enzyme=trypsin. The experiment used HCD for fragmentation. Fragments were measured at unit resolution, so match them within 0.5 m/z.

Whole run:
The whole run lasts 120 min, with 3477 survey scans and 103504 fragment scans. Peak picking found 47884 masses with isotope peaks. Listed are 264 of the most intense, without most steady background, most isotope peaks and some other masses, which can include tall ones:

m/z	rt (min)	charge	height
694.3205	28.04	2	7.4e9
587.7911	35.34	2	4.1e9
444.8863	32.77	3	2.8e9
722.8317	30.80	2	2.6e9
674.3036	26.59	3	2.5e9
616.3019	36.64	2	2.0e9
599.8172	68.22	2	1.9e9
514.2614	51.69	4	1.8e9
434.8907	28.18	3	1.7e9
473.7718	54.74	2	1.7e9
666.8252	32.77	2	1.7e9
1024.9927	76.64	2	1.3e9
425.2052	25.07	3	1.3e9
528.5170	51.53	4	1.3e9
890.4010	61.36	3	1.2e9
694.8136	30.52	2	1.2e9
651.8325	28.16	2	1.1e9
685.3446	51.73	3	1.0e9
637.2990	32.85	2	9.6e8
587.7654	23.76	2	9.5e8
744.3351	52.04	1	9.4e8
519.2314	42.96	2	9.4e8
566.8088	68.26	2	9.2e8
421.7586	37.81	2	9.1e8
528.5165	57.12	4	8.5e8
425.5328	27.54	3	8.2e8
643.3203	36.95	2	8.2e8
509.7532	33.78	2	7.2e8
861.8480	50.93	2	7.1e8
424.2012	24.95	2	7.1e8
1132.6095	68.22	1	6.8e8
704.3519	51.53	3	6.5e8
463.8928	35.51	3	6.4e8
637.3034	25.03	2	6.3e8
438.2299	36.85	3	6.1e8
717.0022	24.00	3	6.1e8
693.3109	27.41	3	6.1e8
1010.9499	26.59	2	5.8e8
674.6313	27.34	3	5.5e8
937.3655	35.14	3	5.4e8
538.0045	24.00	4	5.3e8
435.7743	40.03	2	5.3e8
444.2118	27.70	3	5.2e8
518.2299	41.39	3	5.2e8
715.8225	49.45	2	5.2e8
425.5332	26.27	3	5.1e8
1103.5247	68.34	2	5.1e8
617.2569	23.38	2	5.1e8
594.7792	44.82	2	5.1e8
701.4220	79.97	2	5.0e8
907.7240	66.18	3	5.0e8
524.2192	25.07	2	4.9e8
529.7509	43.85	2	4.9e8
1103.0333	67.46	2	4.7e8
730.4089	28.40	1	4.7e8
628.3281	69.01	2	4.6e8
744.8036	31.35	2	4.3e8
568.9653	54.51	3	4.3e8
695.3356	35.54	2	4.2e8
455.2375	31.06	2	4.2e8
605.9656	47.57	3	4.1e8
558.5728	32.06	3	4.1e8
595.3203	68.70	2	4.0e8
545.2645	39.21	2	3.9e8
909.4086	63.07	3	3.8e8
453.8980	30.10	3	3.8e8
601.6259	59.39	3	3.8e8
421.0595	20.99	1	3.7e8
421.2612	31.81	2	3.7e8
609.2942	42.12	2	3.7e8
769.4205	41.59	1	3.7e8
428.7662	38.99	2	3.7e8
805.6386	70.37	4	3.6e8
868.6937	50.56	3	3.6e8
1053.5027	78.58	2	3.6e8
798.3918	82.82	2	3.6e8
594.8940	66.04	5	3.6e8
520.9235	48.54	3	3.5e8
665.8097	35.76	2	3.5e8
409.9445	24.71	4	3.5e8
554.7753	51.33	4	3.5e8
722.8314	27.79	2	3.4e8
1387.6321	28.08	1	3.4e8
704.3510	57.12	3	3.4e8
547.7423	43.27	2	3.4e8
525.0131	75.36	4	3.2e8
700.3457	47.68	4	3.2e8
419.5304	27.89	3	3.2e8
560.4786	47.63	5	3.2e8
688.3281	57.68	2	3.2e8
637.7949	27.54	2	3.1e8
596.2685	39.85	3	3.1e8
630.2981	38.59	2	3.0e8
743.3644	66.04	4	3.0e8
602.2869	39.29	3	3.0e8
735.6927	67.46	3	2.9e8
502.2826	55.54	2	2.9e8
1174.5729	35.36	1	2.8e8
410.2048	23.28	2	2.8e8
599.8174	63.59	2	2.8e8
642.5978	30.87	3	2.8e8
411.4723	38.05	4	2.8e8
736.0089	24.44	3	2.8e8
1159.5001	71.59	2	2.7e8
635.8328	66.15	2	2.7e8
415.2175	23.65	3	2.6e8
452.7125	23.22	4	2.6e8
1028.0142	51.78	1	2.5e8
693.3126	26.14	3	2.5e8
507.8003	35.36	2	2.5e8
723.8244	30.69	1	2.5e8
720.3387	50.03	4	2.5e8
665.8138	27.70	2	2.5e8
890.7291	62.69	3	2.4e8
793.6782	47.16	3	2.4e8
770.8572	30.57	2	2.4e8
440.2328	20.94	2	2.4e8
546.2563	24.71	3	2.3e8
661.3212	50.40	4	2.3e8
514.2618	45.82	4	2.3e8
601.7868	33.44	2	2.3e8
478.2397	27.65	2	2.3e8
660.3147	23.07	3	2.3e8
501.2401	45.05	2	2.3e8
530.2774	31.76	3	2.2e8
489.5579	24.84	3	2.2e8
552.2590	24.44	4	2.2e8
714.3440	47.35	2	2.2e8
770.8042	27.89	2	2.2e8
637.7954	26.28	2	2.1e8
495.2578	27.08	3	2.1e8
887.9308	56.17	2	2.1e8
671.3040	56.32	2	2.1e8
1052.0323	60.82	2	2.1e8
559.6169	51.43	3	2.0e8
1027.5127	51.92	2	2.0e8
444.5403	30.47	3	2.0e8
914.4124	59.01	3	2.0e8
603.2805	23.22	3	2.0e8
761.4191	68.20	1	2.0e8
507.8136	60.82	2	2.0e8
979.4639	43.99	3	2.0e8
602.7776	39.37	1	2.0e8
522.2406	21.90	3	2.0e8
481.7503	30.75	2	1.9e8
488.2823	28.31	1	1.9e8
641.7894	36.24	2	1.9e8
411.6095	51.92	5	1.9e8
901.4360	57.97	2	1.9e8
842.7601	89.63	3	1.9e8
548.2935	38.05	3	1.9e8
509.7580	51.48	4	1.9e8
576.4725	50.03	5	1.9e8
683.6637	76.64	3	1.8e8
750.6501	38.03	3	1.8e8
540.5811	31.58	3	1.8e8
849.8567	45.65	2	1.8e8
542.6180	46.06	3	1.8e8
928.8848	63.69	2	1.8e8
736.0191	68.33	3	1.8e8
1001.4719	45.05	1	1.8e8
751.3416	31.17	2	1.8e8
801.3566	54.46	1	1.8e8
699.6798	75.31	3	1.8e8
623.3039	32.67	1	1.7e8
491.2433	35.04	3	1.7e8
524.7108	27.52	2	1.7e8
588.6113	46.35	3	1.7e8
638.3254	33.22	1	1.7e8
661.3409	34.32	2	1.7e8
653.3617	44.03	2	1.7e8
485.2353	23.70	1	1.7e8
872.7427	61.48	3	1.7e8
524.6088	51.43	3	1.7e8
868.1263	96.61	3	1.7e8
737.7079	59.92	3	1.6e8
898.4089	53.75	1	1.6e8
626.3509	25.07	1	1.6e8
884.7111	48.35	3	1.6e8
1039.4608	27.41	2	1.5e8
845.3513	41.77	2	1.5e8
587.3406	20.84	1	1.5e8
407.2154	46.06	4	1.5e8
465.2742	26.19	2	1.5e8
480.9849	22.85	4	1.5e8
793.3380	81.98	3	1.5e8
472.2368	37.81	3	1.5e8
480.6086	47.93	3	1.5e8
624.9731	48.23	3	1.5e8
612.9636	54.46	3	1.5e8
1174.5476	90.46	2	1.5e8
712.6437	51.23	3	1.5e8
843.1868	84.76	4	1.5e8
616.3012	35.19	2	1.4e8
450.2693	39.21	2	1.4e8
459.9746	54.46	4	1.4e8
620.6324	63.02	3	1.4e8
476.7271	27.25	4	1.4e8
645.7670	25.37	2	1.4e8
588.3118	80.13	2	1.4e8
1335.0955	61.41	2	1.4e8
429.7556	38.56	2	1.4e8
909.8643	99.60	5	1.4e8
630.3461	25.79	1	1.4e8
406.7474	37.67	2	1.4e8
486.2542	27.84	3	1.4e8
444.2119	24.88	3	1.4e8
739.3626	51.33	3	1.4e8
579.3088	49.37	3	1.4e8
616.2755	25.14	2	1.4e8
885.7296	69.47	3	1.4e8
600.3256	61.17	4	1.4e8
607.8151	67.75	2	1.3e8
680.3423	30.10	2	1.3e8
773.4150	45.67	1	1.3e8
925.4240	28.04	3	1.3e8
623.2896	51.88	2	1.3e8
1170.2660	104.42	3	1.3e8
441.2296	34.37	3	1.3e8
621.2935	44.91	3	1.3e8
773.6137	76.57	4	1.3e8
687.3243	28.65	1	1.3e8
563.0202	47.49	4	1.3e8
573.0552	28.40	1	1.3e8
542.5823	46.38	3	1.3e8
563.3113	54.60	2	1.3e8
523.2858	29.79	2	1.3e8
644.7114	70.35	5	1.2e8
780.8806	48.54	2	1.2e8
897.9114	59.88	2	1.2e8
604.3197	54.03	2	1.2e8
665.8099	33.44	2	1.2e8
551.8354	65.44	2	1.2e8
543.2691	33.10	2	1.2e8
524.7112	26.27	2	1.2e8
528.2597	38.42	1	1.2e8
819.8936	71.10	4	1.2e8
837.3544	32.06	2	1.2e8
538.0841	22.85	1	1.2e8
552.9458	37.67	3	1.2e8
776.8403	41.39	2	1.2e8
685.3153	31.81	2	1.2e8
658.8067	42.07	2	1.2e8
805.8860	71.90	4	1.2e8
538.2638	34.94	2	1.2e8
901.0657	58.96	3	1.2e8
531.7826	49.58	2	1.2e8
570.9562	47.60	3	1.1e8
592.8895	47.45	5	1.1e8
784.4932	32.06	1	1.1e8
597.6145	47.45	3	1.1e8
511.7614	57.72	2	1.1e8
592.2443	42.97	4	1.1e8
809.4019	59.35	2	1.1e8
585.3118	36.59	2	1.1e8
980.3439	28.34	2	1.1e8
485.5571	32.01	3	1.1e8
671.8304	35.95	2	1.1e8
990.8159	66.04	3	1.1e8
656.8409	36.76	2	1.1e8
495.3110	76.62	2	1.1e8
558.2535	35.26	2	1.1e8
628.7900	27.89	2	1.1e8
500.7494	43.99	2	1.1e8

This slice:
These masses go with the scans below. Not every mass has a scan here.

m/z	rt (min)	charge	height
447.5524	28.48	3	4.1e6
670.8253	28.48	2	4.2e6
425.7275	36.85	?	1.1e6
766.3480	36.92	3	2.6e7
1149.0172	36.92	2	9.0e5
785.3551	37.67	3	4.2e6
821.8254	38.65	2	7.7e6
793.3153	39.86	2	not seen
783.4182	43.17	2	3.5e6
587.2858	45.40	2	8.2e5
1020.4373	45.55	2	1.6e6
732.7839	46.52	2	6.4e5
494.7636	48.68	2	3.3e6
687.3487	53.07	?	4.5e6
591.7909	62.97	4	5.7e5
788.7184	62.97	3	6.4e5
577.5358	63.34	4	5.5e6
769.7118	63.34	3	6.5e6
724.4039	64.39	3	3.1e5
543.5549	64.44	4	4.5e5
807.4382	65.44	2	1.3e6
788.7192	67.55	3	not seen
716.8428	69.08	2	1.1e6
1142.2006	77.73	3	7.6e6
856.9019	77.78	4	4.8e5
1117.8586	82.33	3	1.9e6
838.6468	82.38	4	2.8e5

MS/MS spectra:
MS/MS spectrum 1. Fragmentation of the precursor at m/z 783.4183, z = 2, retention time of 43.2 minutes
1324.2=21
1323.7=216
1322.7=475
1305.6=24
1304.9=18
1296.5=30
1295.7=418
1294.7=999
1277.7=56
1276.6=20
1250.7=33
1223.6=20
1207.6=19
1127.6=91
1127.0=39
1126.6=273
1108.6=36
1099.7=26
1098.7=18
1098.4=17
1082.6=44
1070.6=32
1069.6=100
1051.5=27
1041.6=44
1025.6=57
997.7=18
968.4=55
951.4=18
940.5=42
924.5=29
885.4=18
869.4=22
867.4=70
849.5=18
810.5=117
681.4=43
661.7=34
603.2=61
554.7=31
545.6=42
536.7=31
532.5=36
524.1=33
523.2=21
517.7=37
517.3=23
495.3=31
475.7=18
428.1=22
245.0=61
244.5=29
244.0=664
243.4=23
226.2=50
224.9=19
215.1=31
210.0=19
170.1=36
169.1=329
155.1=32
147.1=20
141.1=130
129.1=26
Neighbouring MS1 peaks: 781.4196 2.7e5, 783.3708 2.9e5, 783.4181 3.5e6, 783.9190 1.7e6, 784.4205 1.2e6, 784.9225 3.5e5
Assigned peaks:
- a14, 1294.7
- y3, 244.0
- b14, 1322.7
- b12, 1126.6
- b14 isotope, 1323.7
- b8, 810.5
- b11, 1069.6
- y12-18, 1025.6
- b10, 968.4
- y3-18, 226.2
- a11, 1041.6
- b7, 681.4
- a10, 940.5
- b12-18, 1108.6
- b11 isotope, 1070.6
- a5, 495.3
- b11-18, 1051.5
- b14-17, 1305.6
- b5, 523.2
- y2, 147.1
- b13, 1223.6
- y10, 885.4
- b9-18, 849.5
- b10-17, 951.4
Interpretation: RLGPVSAEGTTGPVPAG
Conf.: secure

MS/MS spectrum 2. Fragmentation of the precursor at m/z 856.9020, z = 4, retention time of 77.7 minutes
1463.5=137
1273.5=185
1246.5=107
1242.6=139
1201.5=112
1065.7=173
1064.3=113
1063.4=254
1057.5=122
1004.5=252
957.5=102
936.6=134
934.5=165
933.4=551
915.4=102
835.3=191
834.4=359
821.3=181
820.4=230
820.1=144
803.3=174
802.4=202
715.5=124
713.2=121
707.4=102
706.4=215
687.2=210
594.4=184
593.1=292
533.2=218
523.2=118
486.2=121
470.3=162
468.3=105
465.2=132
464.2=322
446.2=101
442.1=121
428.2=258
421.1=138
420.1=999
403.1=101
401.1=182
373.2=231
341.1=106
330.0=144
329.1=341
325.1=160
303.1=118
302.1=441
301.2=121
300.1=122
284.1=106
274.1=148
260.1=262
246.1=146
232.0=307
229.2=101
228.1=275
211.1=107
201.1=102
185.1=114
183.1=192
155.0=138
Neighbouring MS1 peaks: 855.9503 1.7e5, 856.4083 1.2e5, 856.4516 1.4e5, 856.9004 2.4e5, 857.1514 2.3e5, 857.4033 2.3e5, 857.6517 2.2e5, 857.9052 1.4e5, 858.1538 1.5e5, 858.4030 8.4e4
Assigned peaks:
- b3, 420.1
- y8 or b8, 933.4
- b7, 834.4
- y4, 464.2
- a2, 232.0
- y5, 593.1
- b2, 260.1
- y9, 1004.5
- y7, 820.4
- b4, 533.2
- y6, 706.4
- b6, 687.2
- y7-18, 802.4
- b7 isotope, 835.3
- b3 isotope, 421.1
- y4 isotope, 465.2
- y13^2+, 715.5
- y11-18, 1201.5
- y22^2+ or b22^2+, 1246.5
- y8-18 or b8-18, 915.4
- y6 isotope, 707.4
- y4-18, 446.2
Interpretation: C[+57.0215]VC[+57.0215]LPGFVPSDKPNYC[+57.0215]TPLNTALNLEKDSD
Conf.: probable

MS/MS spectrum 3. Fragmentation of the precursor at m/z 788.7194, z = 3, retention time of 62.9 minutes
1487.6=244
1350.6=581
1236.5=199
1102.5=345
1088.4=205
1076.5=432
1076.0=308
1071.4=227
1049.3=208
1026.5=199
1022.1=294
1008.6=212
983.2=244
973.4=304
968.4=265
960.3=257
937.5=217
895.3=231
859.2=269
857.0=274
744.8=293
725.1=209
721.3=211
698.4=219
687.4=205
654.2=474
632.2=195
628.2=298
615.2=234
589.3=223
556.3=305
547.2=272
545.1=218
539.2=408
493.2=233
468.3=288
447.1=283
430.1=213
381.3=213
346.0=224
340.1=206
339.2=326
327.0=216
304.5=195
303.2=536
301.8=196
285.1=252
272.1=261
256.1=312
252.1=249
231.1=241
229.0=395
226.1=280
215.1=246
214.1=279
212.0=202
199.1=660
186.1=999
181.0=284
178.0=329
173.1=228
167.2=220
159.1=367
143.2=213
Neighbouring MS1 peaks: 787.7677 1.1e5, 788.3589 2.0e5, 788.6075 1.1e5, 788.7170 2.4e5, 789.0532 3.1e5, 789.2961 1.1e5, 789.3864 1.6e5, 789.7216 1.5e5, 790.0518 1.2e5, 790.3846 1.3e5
Assigned peaks:
- a2, 186.1
- y12, 1350.6
- y5, 654.2
- y18^2+, 1076.5
- y4, 539.2
- W immonium, 159.1
- y13^2+ or y19-18^3+, 744.8
- b2, 214.1
- y16^2+, 960.3
- b3, 285.1
- y13, 1487.6
- y8, 937.5
- y11, 1236.5
Interpretation: NVAC[+57.0215]WFVHNNGQGLIDGIH[+57.0215]R
Conf.: outside chance

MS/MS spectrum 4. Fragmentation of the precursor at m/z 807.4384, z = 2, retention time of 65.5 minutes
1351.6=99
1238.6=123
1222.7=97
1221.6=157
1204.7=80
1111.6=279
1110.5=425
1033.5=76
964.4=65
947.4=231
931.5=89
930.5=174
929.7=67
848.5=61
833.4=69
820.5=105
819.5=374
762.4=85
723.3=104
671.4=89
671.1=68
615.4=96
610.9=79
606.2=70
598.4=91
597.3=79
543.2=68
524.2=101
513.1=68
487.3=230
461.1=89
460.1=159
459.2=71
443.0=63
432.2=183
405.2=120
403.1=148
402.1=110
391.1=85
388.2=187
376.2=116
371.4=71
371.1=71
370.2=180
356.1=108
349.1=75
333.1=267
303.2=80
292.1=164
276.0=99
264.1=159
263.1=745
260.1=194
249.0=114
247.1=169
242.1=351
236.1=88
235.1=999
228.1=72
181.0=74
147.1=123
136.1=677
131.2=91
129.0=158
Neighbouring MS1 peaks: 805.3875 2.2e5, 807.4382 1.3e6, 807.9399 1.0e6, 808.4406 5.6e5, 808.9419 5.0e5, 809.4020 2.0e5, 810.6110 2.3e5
Assigned peaks:
- a2, 235.1
- b2, 263.1
- Y immonium, 136.1
- y9, 1110.5
- y7, 819.5
- y2-18, 242.1
- y9 isotope, 1111.6
- y8, 947.4
- y4, 487.3
- y2, 260.1
- y3, 388.2
- y3-18, 370.2
- y8-17, 930.5
- y1-18, 129.0
- y10-17, 1221.6
- y1, 147.1
- y10, 1238.6
- b3, 376.2
- y7 isotope, 820.5
- y11, 1351.6
- y10-17 isotope, 1222.7
- y5, 615.4
- y5-17, 598.4
- y8-17 isotope, 931.5
- y6, 762.4
- y5-18, 597.3
Interpretation: VYIQYQGFQVQLK
Conf.: secure

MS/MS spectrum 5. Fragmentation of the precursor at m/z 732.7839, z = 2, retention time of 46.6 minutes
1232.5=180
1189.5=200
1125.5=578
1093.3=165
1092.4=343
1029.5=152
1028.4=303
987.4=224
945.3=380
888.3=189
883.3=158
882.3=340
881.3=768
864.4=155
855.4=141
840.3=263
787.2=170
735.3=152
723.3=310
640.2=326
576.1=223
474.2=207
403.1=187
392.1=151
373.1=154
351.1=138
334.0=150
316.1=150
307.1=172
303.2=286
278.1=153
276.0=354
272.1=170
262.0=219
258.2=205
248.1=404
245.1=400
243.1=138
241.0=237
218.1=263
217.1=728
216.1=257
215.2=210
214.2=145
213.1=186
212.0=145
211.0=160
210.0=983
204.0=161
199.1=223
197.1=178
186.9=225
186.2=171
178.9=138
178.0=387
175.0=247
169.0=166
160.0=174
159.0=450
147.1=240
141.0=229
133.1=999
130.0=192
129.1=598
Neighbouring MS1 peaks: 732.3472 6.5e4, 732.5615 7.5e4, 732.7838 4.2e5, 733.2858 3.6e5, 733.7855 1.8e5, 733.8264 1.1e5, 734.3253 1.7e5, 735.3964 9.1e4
Assigned peaks:
- y1-18, 129.1
- a2, 248.1
- y8, 945.3
- b2, 276.0
- y9, 1092.4
- y5, 640.2
- y1, 147.1
- y10, 1189.5
- y7, 888.3
- y2, 307.1
- y6, 787.2
- y9 isotope, 1093.3
- b8-18, 864.4
- b3, 373.1
Interpretation: DC[+57.0215]PFGTFGM[+15.9949]EC[+57.0215]K
Conf.: secure

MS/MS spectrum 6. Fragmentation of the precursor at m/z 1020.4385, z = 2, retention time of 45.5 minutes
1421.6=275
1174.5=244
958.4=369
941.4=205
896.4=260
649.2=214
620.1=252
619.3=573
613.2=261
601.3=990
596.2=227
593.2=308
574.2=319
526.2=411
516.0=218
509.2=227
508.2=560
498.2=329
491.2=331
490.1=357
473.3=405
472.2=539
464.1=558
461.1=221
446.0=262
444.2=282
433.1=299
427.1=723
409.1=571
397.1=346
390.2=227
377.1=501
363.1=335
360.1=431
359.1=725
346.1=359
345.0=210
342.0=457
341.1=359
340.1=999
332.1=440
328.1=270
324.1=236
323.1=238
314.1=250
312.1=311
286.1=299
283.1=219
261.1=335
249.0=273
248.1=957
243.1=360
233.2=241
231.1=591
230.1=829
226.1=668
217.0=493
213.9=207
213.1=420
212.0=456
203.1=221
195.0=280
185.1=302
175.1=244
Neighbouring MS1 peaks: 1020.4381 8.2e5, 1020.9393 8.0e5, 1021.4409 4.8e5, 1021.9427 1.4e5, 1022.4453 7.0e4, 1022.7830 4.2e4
Assigned peaks:
- b5-18, 601.3
- y2, 248.1
- b2, 230.1
- b3-18, 359.1
- b5, 619.3
- y4, 464.1
- b4-18, 472.2
- b3, 377.1
- b2-18, 212.0
- b8, 958.4
- b4, 490.1
- y3, 363.1
- y5, 593.2
- y13, 1421.6
- y8, 896.4
- b5 isotope, 620.1
- y3-18, 345.0
- b8-17, 941.4
Interpretation: QTFLEPQNSVSSEETDDN
Conf.: secure

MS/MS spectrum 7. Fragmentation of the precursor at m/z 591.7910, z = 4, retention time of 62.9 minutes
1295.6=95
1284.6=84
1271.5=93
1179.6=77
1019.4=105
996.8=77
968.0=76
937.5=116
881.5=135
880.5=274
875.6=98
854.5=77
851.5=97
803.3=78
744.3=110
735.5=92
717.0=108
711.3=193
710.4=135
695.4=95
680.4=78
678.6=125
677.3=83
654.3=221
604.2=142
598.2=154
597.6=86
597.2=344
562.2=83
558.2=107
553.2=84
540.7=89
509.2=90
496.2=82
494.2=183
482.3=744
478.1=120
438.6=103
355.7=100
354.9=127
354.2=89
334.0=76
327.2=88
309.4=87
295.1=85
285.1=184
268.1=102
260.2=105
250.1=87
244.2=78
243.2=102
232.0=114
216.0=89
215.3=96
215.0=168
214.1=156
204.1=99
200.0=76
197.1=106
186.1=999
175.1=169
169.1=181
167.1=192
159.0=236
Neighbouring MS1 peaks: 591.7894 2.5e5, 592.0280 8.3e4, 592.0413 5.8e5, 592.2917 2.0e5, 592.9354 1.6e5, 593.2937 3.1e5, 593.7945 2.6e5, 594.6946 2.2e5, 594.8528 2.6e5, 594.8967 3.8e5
Assigned peaks:
- a2, 186.1
- y4, 482.3
- y5, 597.2
- y8, 880.5
- W immonium, 159.0
- b3, 285.1
- y1, 175.1
- b2, 214.1
- y6, 710.4
- y8 isotope, 881.5
- b11^2+, 678.6
- y13^2+, 744.3
- b2-17, 197.1
- b3-17, 268.1
- b15-18^2+, 875.6
- y13-18^2+, 735.5
- y2-17, 295.1
- y11, 1179.6
Interpretation: NVAC[+57.0215]WFVH[+57.0215]NNGQGLIDGIHR
Conf.: favoured

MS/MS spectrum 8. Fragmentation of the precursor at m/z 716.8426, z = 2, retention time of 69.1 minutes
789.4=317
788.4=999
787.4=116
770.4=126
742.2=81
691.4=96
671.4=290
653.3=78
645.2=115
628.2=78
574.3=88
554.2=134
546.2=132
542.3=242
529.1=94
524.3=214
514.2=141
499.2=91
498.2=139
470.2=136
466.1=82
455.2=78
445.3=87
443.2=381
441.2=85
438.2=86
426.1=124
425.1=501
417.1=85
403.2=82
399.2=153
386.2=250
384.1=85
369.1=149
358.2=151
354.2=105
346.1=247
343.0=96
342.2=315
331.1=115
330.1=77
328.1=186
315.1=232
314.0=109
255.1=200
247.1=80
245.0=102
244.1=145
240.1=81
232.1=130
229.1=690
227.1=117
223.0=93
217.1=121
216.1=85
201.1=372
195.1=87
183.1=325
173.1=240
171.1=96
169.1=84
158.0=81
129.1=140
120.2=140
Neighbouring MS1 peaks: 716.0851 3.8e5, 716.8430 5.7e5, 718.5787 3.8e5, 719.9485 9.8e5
Assigned peaks:
- y7, 788.4
- y2-18, 229.1
- b2, 201.1
- b2-18, 183.1
- y7 isotope, 789.4
- b4, 386.2
- y3, 346.1
- a2, 173.1
- b3, 315.1
- y3-18, 328.1
- a4, 358.2
- b4-17, 369.1
- F immonium, 120.2
- b5, 546.2
- y7-18, 770.4
- b6, 645.2
- y6, 691.4
- b5-17, 529.1
- b7, 742.2
- y2, 247.1
- b6-17, 628.2
Interpretation: AENAC[+57.0215]VPPFTVEV
Conf.: secure

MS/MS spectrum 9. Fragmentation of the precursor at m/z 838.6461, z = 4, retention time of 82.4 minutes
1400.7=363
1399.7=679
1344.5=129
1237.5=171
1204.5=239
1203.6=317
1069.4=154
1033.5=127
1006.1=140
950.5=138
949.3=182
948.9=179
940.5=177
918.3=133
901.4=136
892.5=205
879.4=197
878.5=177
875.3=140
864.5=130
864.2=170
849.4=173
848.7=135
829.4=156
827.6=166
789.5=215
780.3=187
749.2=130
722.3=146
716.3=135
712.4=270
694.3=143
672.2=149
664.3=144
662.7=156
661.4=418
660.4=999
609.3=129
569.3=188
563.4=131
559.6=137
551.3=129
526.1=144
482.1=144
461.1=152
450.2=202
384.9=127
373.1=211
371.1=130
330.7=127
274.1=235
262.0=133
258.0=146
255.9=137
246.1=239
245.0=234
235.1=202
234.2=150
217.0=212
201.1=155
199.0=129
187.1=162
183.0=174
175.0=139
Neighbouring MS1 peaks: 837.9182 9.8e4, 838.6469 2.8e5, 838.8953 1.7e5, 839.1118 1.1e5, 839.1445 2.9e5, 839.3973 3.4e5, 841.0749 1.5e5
Assigned peaks:
- y5, 660.4
- y12, 1399.7
- y5 isotope, 661.4
- y12 isotope, 1400.7
- y10, 1203.6
- a2, 246.1
- y10 isotope, 1204.5
- b2, 274.1
- y6, 789.5
- y15^2+, 892.5
- y3, 450.2
- y16^2+, 948.9
- y14^2+, 849.4
- y1, 175.0
- y7-17, 901.4
- y4, 563.4
- y5^2+, 330.7
- y8, 1033.5
Interpretation: SWTPFQESSEYIISC[+57.0215]HPVGIDEEPLQFR
Conf.: probable

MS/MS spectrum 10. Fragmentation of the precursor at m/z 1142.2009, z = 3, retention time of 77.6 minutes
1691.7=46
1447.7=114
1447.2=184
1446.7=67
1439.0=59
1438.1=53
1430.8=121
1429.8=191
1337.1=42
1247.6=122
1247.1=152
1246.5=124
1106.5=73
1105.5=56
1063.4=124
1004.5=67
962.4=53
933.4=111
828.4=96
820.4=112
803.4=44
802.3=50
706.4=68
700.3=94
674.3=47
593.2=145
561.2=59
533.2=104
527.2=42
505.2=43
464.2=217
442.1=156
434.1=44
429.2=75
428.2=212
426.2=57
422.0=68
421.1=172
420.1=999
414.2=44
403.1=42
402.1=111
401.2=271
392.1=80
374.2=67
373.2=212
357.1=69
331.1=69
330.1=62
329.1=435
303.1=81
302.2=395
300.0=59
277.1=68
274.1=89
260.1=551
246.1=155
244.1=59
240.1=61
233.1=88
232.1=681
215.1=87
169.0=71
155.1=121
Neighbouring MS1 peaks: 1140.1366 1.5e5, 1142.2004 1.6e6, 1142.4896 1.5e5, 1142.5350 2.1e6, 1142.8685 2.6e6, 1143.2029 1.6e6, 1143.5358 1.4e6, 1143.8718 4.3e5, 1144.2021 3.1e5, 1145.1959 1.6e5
Same neutral mass as scan 2, at another charge and at about the same time. The peaks in common include scan 2's b2, b3, b4, y4, y5, y6, y7 and y9.
Assigned peaks:
- b3, 420.1
- a2, 232.1
- b2, 260.1
- y4, 464.2
- y13, 1429.8
- y26^2+, 1447.2
- b3 isotope, 421.1
- y5, 593.2
- y22^2+ or b22^2+, 1246.5
- y13 isotope, 1430.8
- y7, 820.4
- y8 or b8, 933.4
- b4, 533.2
- a3, 392.1
- y6, 706.4
- y9, 1004.5
- y10, 1105.5
- y7-18, 802.3
- a4, 505.2
Interpretation: C[+57.0215]VC[+57.0215]LPGFVPSDKPNYC[+57.0215]TPLNTALNLEKDSD
Conf.: probable

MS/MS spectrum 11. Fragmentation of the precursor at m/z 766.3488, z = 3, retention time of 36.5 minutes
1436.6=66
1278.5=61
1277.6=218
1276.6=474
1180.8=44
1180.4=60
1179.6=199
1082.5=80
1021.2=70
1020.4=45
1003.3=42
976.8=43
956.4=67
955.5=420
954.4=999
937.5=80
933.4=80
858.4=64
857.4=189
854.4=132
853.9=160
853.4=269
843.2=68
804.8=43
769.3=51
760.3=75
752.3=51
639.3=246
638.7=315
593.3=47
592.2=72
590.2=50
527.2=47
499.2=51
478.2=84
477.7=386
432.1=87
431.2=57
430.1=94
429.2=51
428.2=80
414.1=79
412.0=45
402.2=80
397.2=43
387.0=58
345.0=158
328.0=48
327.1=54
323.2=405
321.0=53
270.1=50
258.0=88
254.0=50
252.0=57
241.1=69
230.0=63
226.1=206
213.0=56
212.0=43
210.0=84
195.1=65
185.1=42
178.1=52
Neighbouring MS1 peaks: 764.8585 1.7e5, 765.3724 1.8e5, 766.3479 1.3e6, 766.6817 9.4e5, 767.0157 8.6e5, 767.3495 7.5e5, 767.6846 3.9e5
Assigned peaks:
- y9, 954.4
- y12, 1276.6
- y9 isotope, 955.5
- y9^2+, 477.7
- y12^2+, 638.7
- y16^2+, 853.4
- y12 isotope, 1277.6
- y11, 1179.6
- y8, 857.4
- b3, 345.0
- b2, 258.0
- b4, 432.1
- y4, 428.2
- y9-17, 937.5
- y17^2+, 933.4
- y10, 1082.5
- b4-18, 414.1
- b5, 592.2
- b9, 1021.2
- b8-18, 843.2
- y13, 1436.6
- y8 isotope, 858.4
- a2, 230.0
- y11 isotope, 1180.4
- b3-18, 327.1
- y5, 499.2
- y11^2+, 590.2
- y19^2+, 1020.4
- y18^2+, 976.8
- y15^2+, 804.8
Interpretation: C[+57.0215]PSSC[+57.0215]PATC[+57.0215]PPKPPTC[+57.0215]APGVR
Conf.: secure

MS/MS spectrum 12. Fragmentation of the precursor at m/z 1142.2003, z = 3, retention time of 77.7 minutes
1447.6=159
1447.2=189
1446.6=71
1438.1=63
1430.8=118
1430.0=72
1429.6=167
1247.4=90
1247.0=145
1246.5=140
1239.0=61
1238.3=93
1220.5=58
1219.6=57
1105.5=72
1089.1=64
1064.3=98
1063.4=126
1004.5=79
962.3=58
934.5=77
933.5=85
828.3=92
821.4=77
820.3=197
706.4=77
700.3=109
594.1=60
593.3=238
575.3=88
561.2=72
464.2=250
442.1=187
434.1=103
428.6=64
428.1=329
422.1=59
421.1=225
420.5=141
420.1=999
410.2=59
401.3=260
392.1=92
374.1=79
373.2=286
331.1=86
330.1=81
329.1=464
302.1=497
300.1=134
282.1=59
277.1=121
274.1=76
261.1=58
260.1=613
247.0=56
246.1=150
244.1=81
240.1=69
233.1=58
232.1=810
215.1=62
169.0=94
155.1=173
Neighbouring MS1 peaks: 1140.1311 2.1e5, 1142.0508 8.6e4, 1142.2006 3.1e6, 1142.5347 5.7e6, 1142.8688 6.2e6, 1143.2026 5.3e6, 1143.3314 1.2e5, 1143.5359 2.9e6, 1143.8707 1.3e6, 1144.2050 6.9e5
Same neutral mass as scan 2, at another charge and at about the same time. Recurring here: that scan's b2, b3, y4, y5, y6, y7 and y9.
Assigned peaks:
- b3, 420.1
- a2, 232.1
- b2, 260.1
- y4, 464.2
- y5, 593.3
- y7, 820.3
- y26^2+, 1447.2
- y13, 1429.6
- y22^2+ or b22^2+, 1246.5
- a3, 392.1
- y5-18, 575.3
- y8, 933.5
- y9, 1004.5
- y6, 706.4
- y7 isotope, 821.4
- y10, 1105.5
- y5 isotope, 594.1
- y11, 1219.6
Interpretation: C[+57.0215]VC[+57.0215]LPGFVPSDKPNYC[+57.0215]TPLNTALNLEKDSD
Conf.: probable

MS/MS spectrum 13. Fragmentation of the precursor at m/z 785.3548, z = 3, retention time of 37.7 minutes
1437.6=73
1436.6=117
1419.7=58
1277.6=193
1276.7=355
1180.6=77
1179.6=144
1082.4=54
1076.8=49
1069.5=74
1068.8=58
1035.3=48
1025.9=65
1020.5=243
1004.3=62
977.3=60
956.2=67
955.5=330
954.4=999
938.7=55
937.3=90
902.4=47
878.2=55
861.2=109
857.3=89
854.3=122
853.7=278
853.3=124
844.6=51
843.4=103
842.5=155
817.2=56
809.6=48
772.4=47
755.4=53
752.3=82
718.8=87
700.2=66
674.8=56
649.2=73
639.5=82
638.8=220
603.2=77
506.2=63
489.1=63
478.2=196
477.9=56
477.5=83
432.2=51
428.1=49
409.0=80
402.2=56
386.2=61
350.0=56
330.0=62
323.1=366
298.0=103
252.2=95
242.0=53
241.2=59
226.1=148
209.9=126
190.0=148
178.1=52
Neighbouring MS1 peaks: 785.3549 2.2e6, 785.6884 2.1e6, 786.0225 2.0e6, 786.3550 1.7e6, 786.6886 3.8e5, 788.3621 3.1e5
Against scan 11, this peptide measures about 57.02 Da heavier. Shared peaks include that scan's y8, y9, y11, y12, y12^2+, y13, y16^2+ and y19^2+. Moved by the same mass: that scan's b3 to 402.2, b4 to 489.1, b5 to 649.2.
Assigned peaks:
- y9, 954.4
- y12, 1276.7
- y9 isotope, 955.5
- y16^2+, 853.7
- y19^2+, 1020.5
- y12^2+, 638.8
- y9^2+, 478.2
- y12 isotope, 1277.6
- a1, 190.0
- y11, 1179.6
- y13, 1436.6
- b2-17, 298.0
- y9-17, 937.3
- y8, 857.3
- y13^2+, 718.8
- y11 isotope, 1180.6
- b5, 649.2
- y13 isotope, 1437.6
- b4, 489.1
- y6^2+, 330.0
- y13-17, 1419.7
- b7, 817.2
- b3, 402.2
- y4, 428.1
Interpretation: [+57.0215]-C[+57.0215]PSSC[+57.0215]PATC[+57.0215]PPKPPTC[+57.0215]APGVR
Conf.: favoured

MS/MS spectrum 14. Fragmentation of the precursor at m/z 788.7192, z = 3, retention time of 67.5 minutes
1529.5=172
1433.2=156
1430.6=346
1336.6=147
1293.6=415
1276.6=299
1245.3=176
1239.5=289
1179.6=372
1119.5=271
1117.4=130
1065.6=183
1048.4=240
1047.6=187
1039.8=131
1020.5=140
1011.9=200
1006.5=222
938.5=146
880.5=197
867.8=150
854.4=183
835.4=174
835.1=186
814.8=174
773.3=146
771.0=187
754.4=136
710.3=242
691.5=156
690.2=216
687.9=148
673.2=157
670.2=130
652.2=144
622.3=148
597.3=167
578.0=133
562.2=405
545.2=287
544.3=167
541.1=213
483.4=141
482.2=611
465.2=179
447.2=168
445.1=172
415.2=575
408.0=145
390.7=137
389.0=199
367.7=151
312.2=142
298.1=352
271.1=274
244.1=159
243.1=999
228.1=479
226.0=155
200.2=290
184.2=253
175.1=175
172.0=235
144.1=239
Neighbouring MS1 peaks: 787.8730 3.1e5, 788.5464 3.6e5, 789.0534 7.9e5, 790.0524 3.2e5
Assigned peaks:
- a2, 243.1
- y4, 482.2
- y12, 1293.6
- y11, 1179.6
- y13, 1430.6
- y12-17, 1276.6
- b2, 271.1
- y6, 710.3
- a1, 144.1
- b1, 172.0
- y17^2+, 1011.9
- y8, 880.5
- y18^2+ or y10-18, 1047.6
- y10, 1065.6
- y4-17, 465.2
- y1, 175.1
- b6, 835.4
- y5, 597.3
- y2, 312.2
- y4 isotope, 483.4
Interpretation: [+57.0215]-NVAC[+57.0215]WFVHNNGQGLIDGIHR
Conf.: probable

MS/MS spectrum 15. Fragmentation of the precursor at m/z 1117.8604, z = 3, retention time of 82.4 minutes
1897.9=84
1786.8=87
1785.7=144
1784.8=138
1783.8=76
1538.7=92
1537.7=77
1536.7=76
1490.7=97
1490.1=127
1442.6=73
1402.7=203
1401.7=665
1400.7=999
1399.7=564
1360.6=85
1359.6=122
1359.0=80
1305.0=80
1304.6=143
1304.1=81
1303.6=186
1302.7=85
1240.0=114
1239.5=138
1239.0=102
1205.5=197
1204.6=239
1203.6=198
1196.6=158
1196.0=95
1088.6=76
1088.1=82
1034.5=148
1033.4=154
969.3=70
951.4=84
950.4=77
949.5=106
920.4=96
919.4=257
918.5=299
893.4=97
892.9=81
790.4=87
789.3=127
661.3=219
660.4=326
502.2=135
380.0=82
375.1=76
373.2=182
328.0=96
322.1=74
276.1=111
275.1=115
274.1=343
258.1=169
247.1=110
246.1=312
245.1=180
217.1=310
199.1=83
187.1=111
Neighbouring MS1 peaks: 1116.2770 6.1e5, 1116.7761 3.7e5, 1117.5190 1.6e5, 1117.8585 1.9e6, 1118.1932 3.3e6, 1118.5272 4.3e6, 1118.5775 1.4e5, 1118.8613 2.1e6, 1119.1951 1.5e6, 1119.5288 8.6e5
Same neutral mass as scan 9, at another charge and at about the same time. Shared peaks include scan 9's b2, y5, y6, y10, y12 and y15^2+.
Assigned peaks:
- y12, 1399.7
- b2, 274.1
- y5, 660.4
- a2, 246.1
- y7, 918.5
- y10, 1203.6
- y22^2+, 1303.6
- y8 or b9-17, 1033.4
- y6, 789.3
- y21^2+, 1239.0
- y11, 1302.7
- y15^2+, 892.9
- y13 isotope, 1537.7
- y15, 1783.8
- y13, 1536.7
- b3, 375.1
- y2, 322.1
- b25-18^2+, 1442.6
Interpretation: SWTPFQESSEYIISC[+57.0215]HPVGIDEEPLQFR
Conf.: probable

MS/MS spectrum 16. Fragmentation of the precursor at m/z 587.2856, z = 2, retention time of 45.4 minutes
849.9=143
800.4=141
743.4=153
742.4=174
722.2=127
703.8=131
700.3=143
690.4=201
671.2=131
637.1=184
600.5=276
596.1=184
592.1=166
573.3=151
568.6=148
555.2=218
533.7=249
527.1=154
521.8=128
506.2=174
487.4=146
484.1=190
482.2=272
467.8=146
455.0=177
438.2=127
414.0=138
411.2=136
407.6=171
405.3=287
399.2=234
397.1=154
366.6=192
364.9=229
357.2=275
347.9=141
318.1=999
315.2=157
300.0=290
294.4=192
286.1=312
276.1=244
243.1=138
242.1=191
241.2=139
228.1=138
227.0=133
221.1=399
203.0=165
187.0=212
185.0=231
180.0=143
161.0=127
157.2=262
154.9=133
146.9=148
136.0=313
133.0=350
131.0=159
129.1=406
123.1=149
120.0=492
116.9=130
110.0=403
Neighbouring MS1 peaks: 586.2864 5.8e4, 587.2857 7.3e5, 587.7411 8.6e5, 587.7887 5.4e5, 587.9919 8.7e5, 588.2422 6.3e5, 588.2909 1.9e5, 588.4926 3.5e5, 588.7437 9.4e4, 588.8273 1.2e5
Assigned peaks:
- y3, 318.1
- a2, 129.1
- y2, 221.1
- b3, 286.1
- b2, 157.2
- b4, 399.2
Interpretation: VGELQELSPSD
Conf.: secure

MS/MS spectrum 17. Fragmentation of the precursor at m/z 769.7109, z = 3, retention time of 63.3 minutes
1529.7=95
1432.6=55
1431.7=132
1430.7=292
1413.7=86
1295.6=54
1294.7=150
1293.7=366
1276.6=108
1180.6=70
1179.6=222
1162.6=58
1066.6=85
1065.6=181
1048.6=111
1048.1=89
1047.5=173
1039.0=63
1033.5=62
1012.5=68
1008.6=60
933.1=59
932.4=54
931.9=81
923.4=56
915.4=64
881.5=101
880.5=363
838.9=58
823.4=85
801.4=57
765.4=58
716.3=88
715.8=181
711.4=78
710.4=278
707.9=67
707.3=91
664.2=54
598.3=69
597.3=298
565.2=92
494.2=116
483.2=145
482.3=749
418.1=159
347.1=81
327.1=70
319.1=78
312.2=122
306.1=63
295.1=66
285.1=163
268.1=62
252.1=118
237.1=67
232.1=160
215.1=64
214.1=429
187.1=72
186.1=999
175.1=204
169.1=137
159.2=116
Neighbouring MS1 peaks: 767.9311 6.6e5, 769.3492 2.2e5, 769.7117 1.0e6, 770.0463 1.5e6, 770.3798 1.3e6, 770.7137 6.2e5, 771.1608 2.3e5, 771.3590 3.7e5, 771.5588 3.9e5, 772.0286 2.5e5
Against scan 14, the neutral mass is about 57.02 Da lighter. The peaks in common include that scan's y4, y5, y6, y8, y10, y11, y12 and y13. Shifted by that mass: that scan's b2 to 214.1.
Assigned peaks:
- a2, 186.1
- y4, 482.3
- b2, 214.1
- y12, 1293.7
- y8, 880.5
- y5, 597.3
- y13, 1430.7
- y6, 710.4
- y11, 1179.6
- y1, 175.1
- y13^2+, 715.8
- y10, 1065.6
- y18^2+, 1047.5
- b3, 285.1
- y12 isotope, 1294.7
- y4 isotope, 483.2
- y13 isotope, 1431.7
- y2, 312.2
- W immonium, 159.2
- y12-17, 1276.6
- y8 isotope, 881.5
- y14, 1529.7
- y13-17^2+ or y13-18^2+, 707.3
- y13-17, 1413.7
- y7, 823.4
- y10 isotope, 1066.6
- y16^2+, 931.9
- y6 isotope, 711.4
- y11 isotope, 1180.6
- y5 isotope, 598.3
- y17^2+, 1012.5
- y2-17, 295.1
- b3-17, 268.1
- y9, 1008.6
- y11-17, 1162.6
- y14^2+, 765.4
- y15^2+, 838.9
Interpretation: NVAC[+57.0215]WFVHNNGQGLIDGIHR
Conf.: secure

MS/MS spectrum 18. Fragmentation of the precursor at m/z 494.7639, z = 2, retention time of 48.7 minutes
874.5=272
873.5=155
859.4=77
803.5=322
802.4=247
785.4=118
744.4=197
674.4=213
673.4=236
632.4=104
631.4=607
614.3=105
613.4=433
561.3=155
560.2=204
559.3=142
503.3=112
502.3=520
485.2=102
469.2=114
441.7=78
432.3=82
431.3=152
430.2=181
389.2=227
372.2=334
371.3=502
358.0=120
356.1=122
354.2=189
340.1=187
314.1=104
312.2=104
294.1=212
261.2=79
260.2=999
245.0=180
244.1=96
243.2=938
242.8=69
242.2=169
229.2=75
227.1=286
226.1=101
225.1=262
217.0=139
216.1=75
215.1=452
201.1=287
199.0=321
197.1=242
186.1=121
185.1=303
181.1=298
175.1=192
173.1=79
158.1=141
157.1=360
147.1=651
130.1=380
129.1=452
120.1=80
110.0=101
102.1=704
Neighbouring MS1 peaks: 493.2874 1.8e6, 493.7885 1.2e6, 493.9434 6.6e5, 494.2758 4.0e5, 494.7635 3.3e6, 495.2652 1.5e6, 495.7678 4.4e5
Assigned peaks:
- y2, 260.2
- a1, 102.1
- y1, 147.1
- y5, 631.4
- y4, 502.3
- y3-18, 371.3
- y1-18, 129.1
- b2-18, 227.1
- y3, 389.2
- y6, 744.4
- b3-18, 340.1
- y7^2+, 430.2
- b2, 245.0
- y2-18, 242.2
- a2, 217.0
- b3, 358.0
- b4-18, 469.2
- y4 isotope, 503.3
- y5 isotope, 632.4
- y7, 859.4
- y4-18^2+, 242.8
Interpretation: EDLELELK
Conf.: secure

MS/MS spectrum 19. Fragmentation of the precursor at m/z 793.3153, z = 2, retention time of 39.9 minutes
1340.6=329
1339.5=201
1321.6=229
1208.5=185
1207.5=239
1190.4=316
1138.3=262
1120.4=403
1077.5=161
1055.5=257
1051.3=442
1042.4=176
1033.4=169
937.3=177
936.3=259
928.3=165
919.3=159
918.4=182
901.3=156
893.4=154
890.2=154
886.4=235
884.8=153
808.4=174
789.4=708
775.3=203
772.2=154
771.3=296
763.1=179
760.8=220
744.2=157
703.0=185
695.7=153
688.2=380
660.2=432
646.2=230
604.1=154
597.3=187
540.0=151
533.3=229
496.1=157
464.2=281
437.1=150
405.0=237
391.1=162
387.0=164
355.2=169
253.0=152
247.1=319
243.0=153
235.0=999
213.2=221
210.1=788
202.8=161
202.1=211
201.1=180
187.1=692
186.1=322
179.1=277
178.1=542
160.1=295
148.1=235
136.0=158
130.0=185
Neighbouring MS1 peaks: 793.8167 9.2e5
Assigned peaks:
- a2, 235.0
- b6, 789.4
- b8, 1051.3
- a5, 660.2
- b9-18, 1120.4
- b5, 688.2
- y2, 247.1
- b6-18, 771.3
- b9, 1138.3
- b7, 936.3
- y1, 148.1
- b11-18, 1321.6
- b11, 1339.5
- b7-18, 918.4
- b7 isotope, 937.3
- b8-18, 1033.4
- b3, 391.1
- b6-18 isotope, 772.2
Interpretation: DFQC[+57.0215]HTFDSSNVE
Conf.: secure

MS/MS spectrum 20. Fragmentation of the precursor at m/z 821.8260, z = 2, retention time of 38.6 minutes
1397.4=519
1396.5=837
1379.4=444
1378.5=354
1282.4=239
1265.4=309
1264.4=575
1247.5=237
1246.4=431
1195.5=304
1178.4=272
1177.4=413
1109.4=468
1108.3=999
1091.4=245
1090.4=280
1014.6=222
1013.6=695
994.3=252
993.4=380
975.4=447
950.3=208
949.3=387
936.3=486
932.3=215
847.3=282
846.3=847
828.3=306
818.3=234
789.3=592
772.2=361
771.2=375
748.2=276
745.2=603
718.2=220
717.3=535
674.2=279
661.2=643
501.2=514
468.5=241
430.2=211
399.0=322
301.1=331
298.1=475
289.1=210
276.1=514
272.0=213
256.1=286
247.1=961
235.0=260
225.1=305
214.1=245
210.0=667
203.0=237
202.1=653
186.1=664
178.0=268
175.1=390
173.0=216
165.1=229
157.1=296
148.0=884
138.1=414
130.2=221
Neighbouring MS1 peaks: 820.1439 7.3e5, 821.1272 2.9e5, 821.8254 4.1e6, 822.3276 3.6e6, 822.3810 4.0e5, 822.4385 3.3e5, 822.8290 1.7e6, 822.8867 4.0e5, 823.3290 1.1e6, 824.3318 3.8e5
Against scan 19, this peptide measures about 57.02 Da heavier. Shared peaks include that scan's y1 and y2. Moved by the same mass: scan 19's b5 to 745.2, b6 to 846.3, b7 to 993.4, b8 to 1108.3, b9 to 1195.5.
Assigned peaks:
- b8, 1108.3
- y2, 247.1
- y1, 148.0
- b6, 846.3
- b11, 1396.5
- b5, 745.2
- b10-18, 1264.4
- a5, 717.3
- b11 isotope, 1397.4
- b8 isotope, 1109.4
- b7-18, 975.4
- b9-18, 1177.4
- b7, 993.4
- b11-18, 1378.5
- b10-18 isotope, 1265.4
- b6-18, 828.3
- b9, 1195.5
- b6 isotope, 847.3
- b8-18, 1090.4
- b12^2+, 748.2
- b9-18 isotope, 1178.4
- a2, 235.0
- b7 isotope, 994.3
- b8-18 isotope, 1091.4
- b10, 1282.4
- a6, 818.3
- y4-18, 430.2
Interpretation: DFQC[+57.0215]H[+57.0215]TFDSSNVE
Conf.: favoured

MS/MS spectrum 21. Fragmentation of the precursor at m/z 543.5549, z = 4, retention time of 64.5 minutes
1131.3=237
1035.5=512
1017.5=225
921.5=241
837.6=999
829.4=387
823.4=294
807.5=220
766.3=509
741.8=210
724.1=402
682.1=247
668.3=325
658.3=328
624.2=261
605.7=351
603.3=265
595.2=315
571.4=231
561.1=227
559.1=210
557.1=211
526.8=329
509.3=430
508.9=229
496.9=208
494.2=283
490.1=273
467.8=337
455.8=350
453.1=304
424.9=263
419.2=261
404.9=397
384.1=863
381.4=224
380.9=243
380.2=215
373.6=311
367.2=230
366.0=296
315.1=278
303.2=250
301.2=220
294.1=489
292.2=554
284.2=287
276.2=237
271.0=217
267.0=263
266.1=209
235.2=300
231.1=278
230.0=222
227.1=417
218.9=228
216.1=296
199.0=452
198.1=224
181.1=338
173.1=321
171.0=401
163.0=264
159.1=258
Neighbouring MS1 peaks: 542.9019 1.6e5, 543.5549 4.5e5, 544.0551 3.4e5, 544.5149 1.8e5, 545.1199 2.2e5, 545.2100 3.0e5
Assigned peaks:
- b9, 1035.5
- b6, 766.3
- b2, 294.1
- b13^2+ or y6, 724.1
- y8^2+, 455.8
- b8^2+, 467.8
- y12^2+, 668.3
- y7, 823.4
- b4, 490.1
- b5, 603.3
- b7^2+, 419.2
- b9-18, 1017.5
- a2, 266.1
Interpretation: RHPVLYAPTILSVATQYNK
Conf.: secure

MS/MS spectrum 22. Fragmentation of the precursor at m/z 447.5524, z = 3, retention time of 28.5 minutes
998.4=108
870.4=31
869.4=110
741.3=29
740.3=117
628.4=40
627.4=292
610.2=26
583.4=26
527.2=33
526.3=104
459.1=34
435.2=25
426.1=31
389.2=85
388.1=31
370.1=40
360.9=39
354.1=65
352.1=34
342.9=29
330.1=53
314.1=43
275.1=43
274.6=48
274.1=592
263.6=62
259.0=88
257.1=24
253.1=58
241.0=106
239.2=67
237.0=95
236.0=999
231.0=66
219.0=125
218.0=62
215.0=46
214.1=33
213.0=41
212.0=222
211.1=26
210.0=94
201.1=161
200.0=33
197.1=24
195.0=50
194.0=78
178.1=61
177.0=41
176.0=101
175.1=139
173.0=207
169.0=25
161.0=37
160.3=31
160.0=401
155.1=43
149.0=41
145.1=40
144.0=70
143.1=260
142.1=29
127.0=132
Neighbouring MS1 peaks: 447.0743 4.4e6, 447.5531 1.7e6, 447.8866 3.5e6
Assigned peaks:
- y2, 274.1
- y5, 627.4
- b2, 143.1
- y1, 175.1
- y6, 740.3
- y7, 869.4
- y8, 998.4
- y4, 526.3
- y3, 389.2
- y4^2+, 263.6
- y5^2+, 314.1
- y5 isotope, 628.4
- y4 isotope, 527.2
- y7 isotope, 870.4
- y6 isotope, 741.3
- y5-17, 610.2
- y7^2+, 435.2
- y2-17, 257.1
Interpretation: AAAEEEITHDVR
Conf.: secure

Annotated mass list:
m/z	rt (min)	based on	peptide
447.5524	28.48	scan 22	AAAEEEITHDVR
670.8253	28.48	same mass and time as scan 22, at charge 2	AAAEEEITHDVR
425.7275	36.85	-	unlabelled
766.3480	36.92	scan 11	C[+57.0215]PSSC[+57.0215]PATC[+57.0215]PPKPPTC[+57.0215]APGVR
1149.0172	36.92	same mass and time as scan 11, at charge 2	C[+57.0215]PSSC[+57.0215]PATC[+57.0215]PPKPPTC[+57.0215]APGVR
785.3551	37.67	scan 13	[+57.0215]-C[+57.0215]PSSC[+57.0215]PATC[+57.0215]PPKPPTC[+57.0215]APGVR (uncertain)
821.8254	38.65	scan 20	DFQC[+57.0215]H[+57.0215]TFDSSNVE (uncertain)
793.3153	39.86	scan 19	DFQC[+57.0215]HTFDSSNVE
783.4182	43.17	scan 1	RLGPVSAEGTTGPVPAG
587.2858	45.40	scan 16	VGELQELSPSD
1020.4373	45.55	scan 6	QTFLEPQNSVSSEETDDN
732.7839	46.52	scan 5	DC[+57.0215]PFGTFGM[+15.9949]EC[+57.0215]K
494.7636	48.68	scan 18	EDLELELK
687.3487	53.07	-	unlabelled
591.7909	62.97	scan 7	NVAC[+57.0215]WFVH[+57.0215]NNGQGLIDGIHR (uncertain)
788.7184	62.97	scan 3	NVAC[+57.0215]WFVHNNGQGLIDGIH[+57.0215]R (only a guess)
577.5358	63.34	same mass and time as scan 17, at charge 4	NVAC[+57.0215]WFVHNNGQGLIDGIHR
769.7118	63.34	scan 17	NVAC[+57.0215]WFVHNNGQGLIDGIHR
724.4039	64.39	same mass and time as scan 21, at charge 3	RHPVLYAPTILSVATQYNK
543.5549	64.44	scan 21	RHPVLYAPTILSVATQYNK
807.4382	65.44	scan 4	VYIQYQGFQVQLK
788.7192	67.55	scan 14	[+57.0215]-NVAC[+57.0215]WFVHNNGQGLIDGIHR
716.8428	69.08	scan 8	AENAC[+57.0215]VPPFTVEV
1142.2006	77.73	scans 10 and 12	C[+57.0215]VC[+57.0215]LPGFVPSDKPNYC[+57.0215]TPLNTALNLEKDSD
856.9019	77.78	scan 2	C[+57.0215]VC[+57.0215]LPGFVPSDKPNYC[+57.0215]TPLNTALNLEKDSD
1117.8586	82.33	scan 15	SWTPFQESSEYIISC[+57.0215]HPVGIDEEPLQFR
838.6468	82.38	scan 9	SWTPFQESSEYIISC[+57.0215]HPVGIDEEPLQFR